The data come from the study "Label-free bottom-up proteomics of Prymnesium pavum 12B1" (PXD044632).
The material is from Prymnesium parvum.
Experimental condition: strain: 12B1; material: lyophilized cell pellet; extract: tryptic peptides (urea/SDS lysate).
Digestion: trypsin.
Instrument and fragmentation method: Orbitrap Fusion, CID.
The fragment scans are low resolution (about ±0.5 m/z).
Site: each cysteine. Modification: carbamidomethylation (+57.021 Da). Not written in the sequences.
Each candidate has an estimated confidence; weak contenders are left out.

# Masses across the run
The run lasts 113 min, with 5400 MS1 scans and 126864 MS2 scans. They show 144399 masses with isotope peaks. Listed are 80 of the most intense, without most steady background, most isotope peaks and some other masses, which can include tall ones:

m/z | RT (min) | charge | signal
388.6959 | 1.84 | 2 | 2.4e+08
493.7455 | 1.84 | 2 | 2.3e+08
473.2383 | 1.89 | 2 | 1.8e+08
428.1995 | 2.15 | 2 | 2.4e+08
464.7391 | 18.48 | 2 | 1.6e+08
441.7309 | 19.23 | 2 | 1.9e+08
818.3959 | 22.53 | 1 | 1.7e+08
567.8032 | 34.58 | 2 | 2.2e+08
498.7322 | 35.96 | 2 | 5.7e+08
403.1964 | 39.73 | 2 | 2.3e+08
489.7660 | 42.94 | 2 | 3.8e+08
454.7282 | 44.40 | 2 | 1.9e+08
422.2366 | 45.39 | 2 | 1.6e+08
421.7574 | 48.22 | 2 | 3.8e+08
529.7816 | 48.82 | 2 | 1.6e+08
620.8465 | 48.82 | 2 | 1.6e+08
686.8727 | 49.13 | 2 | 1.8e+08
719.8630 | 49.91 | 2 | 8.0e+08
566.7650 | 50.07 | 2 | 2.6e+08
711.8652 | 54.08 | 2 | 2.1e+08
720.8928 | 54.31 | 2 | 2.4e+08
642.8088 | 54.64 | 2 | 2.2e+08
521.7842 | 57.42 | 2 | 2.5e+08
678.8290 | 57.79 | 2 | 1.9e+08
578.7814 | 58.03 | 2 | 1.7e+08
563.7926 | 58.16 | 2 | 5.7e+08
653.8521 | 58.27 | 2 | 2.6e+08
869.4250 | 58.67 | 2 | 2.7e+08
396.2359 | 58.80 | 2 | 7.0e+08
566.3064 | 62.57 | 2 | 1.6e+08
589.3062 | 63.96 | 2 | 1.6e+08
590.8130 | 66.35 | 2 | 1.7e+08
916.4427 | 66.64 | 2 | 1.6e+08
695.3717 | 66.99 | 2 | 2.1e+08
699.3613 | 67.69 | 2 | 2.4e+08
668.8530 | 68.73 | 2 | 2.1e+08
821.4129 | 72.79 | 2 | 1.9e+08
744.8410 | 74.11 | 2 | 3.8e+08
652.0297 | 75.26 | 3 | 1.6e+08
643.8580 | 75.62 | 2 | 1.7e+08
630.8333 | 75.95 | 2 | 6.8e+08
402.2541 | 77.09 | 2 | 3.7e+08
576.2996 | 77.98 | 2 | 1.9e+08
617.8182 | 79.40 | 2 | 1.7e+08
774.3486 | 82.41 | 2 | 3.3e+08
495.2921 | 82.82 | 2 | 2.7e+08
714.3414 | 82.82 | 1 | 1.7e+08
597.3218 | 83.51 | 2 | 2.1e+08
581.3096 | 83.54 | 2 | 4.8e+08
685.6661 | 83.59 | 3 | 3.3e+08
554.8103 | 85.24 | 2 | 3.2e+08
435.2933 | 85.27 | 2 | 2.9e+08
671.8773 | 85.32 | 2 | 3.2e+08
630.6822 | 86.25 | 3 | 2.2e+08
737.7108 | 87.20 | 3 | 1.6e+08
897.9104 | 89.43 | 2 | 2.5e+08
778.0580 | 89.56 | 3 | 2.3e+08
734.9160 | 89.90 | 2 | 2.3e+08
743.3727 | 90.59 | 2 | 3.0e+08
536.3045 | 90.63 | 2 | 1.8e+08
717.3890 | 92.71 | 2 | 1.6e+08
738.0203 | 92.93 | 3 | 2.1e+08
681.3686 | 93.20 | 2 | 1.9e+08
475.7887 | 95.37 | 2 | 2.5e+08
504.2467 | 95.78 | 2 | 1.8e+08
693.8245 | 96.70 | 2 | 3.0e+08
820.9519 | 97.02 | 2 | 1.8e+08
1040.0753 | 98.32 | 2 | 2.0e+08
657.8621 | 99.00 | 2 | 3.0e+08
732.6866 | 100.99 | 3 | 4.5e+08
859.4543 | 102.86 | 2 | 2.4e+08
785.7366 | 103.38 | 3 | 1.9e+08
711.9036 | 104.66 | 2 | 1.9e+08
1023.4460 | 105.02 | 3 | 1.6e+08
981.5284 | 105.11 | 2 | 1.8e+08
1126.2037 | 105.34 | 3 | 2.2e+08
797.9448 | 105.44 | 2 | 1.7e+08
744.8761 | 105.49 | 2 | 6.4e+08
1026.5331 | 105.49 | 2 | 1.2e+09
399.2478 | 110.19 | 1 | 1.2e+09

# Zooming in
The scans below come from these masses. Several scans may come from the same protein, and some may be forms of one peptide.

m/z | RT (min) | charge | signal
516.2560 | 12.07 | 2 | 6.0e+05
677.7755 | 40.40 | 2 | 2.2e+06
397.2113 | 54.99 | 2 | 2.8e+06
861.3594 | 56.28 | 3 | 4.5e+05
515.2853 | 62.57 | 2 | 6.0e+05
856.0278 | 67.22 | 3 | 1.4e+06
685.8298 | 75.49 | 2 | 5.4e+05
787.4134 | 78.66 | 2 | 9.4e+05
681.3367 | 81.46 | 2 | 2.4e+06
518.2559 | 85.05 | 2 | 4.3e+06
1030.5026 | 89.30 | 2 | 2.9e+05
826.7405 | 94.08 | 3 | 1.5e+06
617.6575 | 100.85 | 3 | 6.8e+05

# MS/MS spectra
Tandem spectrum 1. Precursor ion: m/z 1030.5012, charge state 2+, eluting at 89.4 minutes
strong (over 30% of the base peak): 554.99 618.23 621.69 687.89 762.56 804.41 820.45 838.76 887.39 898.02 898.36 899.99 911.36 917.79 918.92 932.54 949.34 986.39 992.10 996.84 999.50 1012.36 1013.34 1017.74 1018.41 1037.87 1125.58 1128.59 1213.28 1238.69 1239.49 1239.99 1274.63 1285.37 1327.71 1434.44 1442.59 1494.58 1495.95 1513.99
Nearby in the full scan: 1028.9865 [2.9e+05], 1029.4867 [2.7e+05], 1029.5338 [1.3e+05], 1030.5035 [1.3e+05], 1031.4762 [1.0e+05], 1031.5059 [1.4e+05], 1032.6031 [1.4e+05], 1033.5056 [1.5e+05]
Sequence: LNAMEVQQLTGAASVDDAAR 90%
Peak identities:
804.41  y_8+
932.54  y_10+
1128.59  b_10+
1238.69  b_12-H2O+
1239.49  b_12-H2O+ iso1
1274.63  y_13+
1327.71  b_13+

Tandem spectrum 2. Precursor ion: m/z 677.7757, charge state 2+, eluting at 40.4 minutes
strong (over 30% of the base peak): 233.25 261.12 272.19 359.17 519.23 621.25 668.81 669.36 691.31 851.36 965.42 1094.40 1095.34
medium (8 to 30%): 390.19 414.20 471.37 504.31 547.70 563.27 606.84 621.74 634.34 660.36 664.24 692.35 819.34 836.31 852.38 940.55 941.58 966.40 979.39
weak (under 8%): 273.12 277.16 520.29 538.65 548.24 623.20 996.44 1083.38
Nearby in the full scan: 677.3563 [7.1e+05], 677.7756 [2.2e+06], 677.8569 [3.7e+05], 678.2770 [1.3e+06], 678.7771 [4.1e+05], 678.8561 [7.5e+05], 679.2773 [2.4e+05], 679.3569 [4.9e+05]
Sequence: IFENCGDCSPR 99%
Peak identities:
233.25  a_2+
261.12  b_2+
272.19  y_2+
359.17  y_3+
390.19  b_3+
504.31  b_4+
519.23  y_4+
520.29  y_4+ iso1
538.65  y_9-H2O++
547.70  y_9++
621.25  y_10++
634.34  y_5+
664.24  b_5+
668.81  prec-H2O++
691.31  y_6+
692.35  y_6+ iso1
819.34  b_7-NH3+
836.31  b_7+
851.36  y_7+
852.38  y_7+ iso1
965.42  y_8+
966.40  y_8+ iso1
979.39  b_8-NH3+
996.44  b_8+
1083.38  b_9+
1094.40  y_9+
1095.34  y_9+ iso1

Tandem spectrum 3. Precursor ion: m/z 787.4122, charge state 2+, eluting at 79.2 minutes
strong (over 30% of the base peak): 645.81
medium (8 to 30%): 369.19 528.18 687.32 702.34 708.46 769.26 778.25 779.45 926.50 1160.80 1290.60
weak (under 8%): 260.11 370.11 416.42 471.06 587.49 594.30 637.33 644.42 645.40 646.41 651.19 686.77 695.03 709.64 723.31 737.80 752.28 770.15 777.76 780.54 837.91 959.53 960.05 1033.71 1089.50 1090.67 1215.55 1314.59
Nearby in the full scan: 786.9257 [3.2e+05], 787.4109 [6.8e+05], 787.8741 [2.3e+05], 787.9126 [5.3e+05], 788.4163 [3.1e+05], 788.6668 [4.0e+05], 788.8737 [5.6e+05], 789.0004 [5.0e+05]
Sequence: LGLPCSSQETAAVLK 90%
Peak identities:
260.11  y_2+
645.81  y_12++
687.32  a_7+
702.34  y_13++
778.25  prec-H2O++
1033.71  y_10+
1215.55  b_12+
1290.60  y_12+
1314.59  b_13+

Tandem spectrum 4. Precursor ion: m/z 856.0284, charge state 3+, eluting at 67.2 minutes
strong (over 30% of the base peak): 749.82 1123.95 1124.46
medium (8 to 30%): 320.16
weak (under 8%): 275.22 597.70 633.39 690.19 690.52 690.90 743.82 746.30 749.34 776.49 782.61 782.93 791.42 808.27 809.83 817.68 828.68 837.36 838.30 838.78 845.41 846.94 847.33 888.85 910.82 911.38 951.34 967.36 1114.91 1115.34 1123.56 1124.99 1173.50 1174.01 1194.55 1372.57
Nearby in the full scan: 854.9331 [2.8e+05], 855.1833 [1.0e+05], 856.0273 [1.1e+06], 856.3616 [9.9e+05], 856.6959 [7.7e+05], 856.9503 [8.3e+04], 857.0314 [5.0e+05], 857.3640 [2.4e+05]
Sequence: GYVPSELMATHGEDQCTDNEGGAK 99%
Peak identities:
275.22  y_3+
320.16  b_3+
633.39  b_6+
690.90  y_13++
746.30  b_7+
749.82  y_21+++
782.93  y_22+++
791.42  y_8+
808.27  b_15++
845.41  y_16++
910.82  y_17++
967.36  y_18++
1114.91  y_21-H2O++
1123.95  y_21++
1173.50  y_22++
1194.55  y_11+

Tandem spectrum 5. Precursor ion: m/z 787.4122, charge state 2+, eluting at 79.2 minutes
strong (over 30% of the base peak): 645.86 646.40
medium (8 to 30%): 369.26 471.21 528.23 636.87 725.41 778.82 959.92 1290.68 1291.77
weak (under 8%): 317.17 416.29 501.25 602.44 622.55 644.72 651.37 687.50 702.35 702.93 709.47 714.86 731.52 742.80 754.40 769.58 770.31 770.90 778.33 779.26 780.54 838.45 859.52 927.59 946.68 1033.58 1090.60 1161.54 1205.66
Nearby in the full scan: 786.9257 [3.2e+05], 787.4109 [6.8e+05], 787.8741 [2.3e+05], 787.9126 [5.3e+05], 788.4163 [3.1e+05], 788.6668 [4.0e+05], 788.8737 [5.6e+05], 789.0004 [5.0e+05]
Same precursor as scan 3 and at about the same time. The peaks in common include scan 3's y_10+, y_12+, y_12++ and y_13++.
Sequence: LGLPCSSQETAAVLK 99%
Peak identities:
501.25  y_5+
602.44  y_6+
636.87  y_12-H2O++
645.86  y_12++
702.35  y_13++
731.52  y_7+
859.52  y_8+
946.68  y_9+
1033.58  y_10+
1290.68  y_12+
1291.77  y_12+ iso1

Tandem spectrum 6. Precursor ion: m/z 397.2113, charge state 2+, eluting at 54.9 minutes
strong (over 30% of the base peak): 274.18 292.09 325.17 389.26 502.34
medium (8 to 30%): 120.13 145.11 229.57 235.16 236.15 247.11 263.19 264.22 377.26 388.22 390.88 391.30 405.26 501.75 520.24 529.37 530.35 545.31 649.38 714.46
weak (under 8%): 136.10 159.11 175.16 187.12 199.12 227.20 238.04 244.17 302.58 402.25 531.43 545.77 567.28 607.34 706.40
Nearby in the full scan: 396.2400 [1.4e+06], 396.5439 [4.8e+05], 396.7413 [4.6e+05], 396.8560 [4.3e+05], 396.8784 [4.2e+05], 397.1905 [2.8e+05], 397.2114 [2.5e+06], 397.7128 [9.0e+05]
Sequence: SGFIDVR 99%
Peak identities:
120.13  immonium F
145.11  b_2+
175.16  y_1+
274.18  y_2+
292.09  b_3+
325.17  y_5++
377.26  a_4+
388.22  prec-H2O++
389.26  y_3+
405.26  b_4+
502.34  y_4+
520.24  b_5+
649.38  y_5+
706.40  y_6+

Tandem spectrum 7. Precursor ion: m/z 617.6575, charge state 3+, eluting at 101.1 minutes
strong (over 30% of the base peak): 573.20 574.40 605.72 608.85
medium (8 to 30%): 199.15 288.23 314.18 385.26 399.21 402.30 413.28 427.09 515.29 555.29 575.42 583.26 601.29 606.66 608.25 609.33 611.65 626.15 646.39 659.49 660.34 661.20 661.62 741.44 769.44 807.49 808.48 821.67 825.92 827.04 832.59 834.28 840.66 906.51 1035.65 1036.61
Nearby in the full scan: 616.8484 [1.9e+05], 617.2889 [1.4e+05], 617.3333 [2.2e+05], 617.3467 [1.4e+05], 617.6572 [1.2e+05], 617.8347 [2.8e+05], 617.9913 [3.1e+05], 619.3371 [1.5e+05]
Sequence: VVDYTPGITASTMLNIR 90%
Peak identities:
199.15  b_2+
288.23  y_2+
314.18  b_3+
385.26  y_3-NH3+
402.30  y_3+
515.29  y_4+
611.65  prec-H2O+++
646.39  y_5+
769.44  y_14++
827.04  y_15++

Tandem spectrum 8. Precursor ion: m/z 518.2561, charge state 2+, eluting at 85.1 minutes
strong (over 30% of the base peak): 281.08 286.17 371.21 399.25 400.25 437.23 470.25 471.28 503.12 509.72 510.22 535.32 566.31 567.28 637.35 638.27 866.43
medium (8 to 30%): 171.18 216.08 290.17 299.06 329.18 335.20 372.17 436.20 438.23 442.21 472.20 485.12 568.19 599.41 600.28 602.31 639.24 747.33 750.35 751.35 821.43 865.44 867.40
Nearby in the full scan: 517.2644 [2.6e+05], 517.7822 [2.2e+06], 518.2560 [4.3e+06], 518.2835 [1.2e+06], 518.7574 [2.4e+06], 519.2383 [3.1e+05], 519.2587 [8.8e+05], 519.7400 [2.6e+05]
Sequence: GLDLAEFDR 99%
Peak identities:
171.18  b_2+
286.17  b_3+
290.17  y_2+
399.25  b_4+
437.23  y_3+
470.25  b_5+
510.22  prec-NH3++
566.31  y_4+
599.41  b_6+
637.35  y_5+
750.35  y_6+
865.44  y_7+

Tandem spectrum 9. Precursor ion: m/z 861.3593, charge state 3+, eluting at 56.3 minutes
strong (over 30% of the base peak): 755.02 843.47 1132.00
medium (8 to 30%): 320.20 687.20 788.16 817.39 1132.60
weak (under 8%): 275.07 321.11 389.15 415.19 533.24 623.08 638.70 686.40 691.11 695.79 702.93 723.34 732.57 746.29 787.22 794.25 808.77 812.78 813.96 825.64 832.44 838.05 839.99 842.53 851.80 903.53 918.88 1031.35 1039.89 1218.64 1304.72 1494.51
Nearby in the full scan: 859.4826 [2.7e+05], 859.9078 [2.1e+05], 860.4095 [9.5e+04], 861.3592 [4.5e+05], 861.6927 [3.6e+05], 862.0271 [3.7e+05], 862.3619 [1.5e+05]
Relative to scan 4, the neutral mass is about 15.99 Da heavier. Shared peaks include that scan's b_3+, b_7+, y_3+ and y_13++. Moved by the same mass, divided by the ion's charge: scan 4's y_17++ to 918.88, y_21++ to 1132.00, y_21+++ to 755.02, y_22+++ to 788.16.
Sequence: GYVPSELM(ox)ATHGEDQCTDNEGGAK 90%
Peak identities:
275.07  y_3+
320.20  b_3+
691.11  y_13++
746.29  b_7+
755.02  y_21+++
788.16  y_22+++
842.53  y_23+++
918.88  y_17++
1039.89  y_19++
1132.00  y_21++
1218.64  b_23++

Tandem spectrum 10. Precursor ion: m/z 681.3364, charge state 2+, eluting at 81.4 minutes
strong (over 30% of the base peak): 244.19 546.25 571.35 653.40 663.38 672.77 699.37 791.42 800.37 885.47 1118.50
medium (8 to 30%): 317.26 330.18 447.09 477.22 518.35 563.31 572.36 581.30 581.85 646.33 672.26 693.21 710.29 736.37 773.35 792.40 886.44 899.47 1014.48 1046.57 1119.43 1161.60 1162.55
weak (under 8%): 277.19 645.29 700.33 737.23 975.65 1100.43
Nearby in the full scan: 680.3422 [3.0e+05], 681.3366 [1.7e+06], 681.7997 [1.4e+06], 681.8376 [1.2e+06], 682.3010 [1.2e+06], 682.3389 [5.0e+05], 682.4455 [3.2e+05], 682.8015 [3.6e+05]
Sequence: VTFEWQPTEPK 99%
Peak identities:
244.19  y_2+
277.19  y_5-H2O++
330.18  b_3-H2O+
477.22  b_4+
571.35  y_5+
572.36  y_5+ iso1
581.30  y_9++
645.29  b_5-H2O+
663.38  b_5+
672.77  prec-H2O++
699.37  y_6+
700.33  y_6+ iso1
773.35  b_6-H2O+
791.42  b_6+
792.40  b_6+ iso1
885.47  y_7+
886.44  y_7+ iso1
1014.48  y_8+
1100.43  b_9-H2O+
1118.50  b_9+
1119.43  b_9+ iso1
1161.60  y_9+
1162.55  y_9+ iso1

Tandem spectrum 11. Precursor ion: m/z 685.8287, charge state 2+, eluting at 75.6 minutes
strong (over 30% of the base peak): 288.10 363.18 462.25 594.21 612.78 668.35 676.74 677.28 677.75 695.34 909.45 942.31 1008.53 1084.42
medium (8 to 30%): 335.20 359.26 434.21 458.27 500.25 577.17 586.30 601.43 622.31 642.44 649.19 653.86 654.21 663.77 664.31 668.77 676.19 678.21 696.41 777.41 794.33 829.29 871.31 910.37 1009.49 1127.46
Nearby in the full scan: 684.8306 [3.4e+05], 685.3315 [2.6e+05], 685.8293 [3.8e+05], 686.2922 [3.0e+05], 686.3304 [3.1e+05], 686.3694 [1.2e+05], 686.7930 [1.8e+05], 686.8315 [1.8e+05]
Sequence: AGAYVDVTNFEGK 99%
Peak identities:
335.20  a_4+
363.18  b_4+
434.21  a_5+
462.25  b_5+
586.30  y_10++
594.21  y_5+
676.74  prec-H2O++
695.34  y_6+
696.41  y_6+ iso1
777.41  b_8+
794.33  y_7+
909.45  y_8+
910.37  y_8+ iso1
1008.53  y_9+
1009.49  y_9+ iso1

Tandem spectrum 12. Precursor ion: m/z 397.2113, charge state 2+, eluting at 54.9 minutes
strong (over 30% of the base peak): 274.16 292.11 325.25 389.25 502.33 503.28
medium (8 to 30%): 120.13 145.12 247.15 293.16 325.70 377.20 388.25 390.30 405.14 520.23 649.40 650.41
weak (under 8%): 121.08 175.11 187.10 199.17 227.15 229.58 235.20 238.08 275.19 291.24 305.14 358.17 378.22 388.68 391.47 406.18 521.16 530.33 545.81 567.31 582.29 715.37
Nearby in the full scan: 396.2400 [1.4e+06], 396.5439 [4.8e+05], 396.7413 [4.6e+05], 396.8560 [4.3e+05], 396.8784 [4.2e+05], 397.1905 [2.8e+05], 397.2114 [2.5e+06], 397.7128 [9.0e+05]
Same precursor as scan 6 and at about the same time. The peaks in common include scan 6's b_4+, b_5+, y_1+, y_2+, y_3+, y_4+, y_5+ and y_5++.
Sequence: SGFIDVR 99%
Peak identities:
120.13  immonium F
145.12  b_2+
175.11  y_1+
274.16  y_2+
292.11  b_3+
325.25  y_5++
377.20  a_4+
388.25  prec-H2O++
389.25  y_3+
390.30  y_3+ iso1
405.14  b_4+
406.18  b_4+ iso1
502.33  y_4+
503.28  y_4+ iso1
520.23  b_5+
649.40  y_5+
650.41  y_5+ iso1

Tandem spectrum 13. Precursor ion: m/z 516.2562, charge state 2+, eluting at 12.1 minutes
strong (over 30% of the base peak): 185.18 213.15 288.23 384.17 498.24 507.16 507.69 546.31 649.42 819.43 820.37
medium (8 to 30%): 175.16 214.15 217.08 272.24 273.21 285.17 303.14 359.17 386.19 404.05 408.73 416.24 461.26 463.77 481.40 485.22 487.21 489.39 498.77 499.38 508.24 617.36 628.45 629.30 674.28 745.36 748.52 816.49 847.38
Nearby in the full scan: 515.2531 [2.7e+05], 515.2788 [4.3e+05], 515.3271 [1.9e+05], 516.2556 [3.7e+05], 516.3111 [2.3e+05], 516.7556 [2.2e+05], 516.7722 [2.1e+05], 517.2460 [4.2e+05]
Sequence: IVADSNEQR 70% / something else 30%
Peak identities:
175.16  y_1+
185.18  a_2+
213.15  b_2+
285.17  y_2-H2O+
303.14  y_2+
507.69  prec-H2O++
546.31  y_4+
819.43  y_7+
820.37  y_7+ iso1

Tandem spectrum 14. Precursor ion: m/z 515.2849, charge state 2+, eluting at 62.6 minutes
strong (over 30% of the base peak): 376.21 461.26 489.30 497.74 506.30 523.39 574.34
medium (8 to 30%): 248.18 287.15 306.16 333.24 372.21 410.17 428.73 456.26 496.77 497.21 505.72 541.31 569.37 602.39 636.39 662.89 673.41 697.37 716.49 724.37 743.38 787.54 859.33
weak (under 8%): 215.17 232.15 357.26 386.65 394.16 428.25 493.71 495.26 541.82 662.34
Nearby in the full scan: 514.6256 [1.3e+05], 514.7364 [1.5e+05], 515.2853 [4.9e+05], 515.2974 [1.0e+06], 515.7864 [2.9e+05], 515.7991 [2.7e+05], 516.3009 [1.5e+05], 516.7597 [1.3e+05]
Sequence: GIDAVLQTGR 99%
Peak identities:
215.17  y_2-NH3+
232.15  y_2+
333.24  y_3+
357.26  b_4+
428.25  a_5+
456.26  b_5+
461.26  y_4+
506.30  prec-H2O++
541.31  a_6+
569.37  b_6+
574.34  y_5+
673.41  y_6+
697.37  b_7+
859.33  y_8+

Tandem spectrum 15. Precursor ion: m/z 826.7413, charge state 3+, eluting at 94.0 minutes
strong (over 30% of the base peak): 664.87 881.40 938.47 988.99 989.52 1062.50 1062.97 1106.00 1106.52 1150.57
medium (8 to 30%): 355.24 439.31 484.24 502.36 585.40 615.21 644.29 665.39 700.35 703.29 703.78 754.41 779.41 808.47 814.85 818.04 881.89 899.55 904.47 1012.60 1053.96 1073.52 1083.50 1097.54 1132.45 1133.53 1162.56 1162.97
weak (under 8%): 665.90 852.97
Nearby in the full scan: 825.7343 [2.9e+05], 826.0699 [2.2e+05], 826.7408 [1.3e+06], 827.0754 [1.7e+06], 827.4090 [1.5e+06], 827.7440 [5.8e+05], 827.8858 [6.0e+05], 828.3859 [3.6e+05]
Sequence: GPLSFTNGFNDVRPANSPIMSTR 99%
Peak identities:
355.24  b_4+
484.24  b_5-H2O+
502.36  b_5+
585.40  b_6-H2O+
615.21  y_11++
664.87  y_12++
700.35  b_7-NH3+
703.29  b_13++
779.41  y_14++
852.97  y_15++
881.40  y_16++
904.47  b_9-NH3+
938.47  y_17++
988.99  y_18++
1062.50  y_19++
1073.52  y_10+
1106.00  y_20++
1132.45  b_11-H2O+
1150.57  b_11+
1162.56  y_21++

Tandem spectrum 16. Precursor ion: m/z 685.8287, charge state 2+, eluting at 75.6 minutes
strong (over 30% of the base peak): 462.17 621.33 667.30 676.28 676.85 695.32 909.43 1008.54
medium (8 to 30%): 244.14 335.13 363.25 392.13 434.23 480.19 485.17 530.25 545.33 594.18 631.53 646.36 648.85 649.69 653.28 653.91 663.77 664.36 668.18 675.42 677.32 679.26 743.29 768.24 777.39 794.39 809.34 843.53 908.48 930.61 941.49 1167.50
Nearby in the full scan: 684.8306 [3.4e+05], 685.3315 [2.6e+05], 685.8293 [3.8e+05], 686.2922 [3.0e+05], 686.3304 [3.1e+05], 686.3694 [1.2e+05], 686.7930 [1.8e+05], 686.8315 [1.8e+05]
The same precursor as scan 11 and at about the same time. Recurring here: scan 11's b_4+, b_5+, b_8+, y_5+, y_6+, y_7+, y_8+ and y_9+.
Sequence: AGAYVDVTNFEGK 99%
Peak identities:
335.13  a_4+
363.25  b_4+
434.23  a_5+
462.17  b_5+
480.19  y_4+
594.18  y_5+
676.28  b_7+
676.85  prec-H2O++
695.32  y_6+
777.39  b_8+
794.39  y_7+
909.43  y_8+
1008.54  y_9+
1167.50  b_11+

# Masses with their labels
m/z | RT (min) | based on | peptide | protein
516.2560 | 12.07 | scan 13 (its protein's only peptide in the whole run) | IVADSNEQR (uncertain) | Methionine aminopeptidase (A0AB34JQ06), if the peptide is right (rests on one peptide)
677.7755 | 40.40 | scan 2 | IFENCGDCSPR | Amine oxidase (A0AB34IAU5)
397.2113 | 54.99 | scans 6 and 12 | SGFIDVR | EF-hand domain-containing protein (A0AB34JK93)
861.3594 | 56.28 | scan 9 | GYVPSELM(ox)ATHGEDQCTDNEGGAK | Amine oxidase (A0AB34IAU5)
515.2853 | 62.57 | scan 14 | GIDAVLQTGR | Carbohydrate kinase PfkB domain-containing protein (A0AB34IE74)
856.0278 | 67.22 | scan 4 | GYVPSELMATHGEDQCTDNEGGAK | Amine oxidase (A0AB34IAU5)
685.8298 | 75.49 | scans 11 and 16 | AGAYVDVTNFEGK | EF-hand domain-containing protein (A0AB34JK93)
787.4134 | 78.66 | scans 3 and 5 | LGLPCSSQETAAVLK | EF-hand domain-containing protein (A0AB34JK93)
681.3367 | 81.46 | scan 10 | VTFEWQPTEPK | Amine oxidase (A0AB34IAU5)
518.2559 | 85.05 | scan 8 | GLDLAEFDR | EF-hand domain-containing protein (A0AB34JK93)
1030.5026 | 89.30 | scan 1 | LNAMEVQQLTGAASVDDAAR | Carbohydrate kinase PfkB domain-containing protein (A0AB34IE74)
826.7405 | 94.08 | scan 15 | GPLSFTNGFNDVRPANSPIMSTR | Amine oxidase (A0AB34IAU5)
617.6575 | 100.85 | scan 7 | VVDYTPGITASTMLNIR | Amine oxidase (A0AB34IAU5)

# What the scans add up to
- Scans 1 and 14: 2 peptides of Carbohydrate kinase PfkB domain-containing protein (AB1Y20_014760, A0AB34IE74). These scans cover residues 183-192 and 198-217 of its 333 residues.
- Scans 2, 4, 7, 9, 10 and 15: 5 peptides of Amine oxidase (AB1Y20_014544, A0AB34IAU5). These scans cover residues 70-80, 264-287, 303-325, 418-434 and 519-529 of its 541 residues.
- Scans 3, 5, 6, 8, 11, 12 and 16: 4 peptides of EF-hand domain-containing protein (AB1Y20_017357, A0AB34JK93). These scans cover residues 58-66, 100-106, 515-529 and 1092-1104 of its 1147 residues.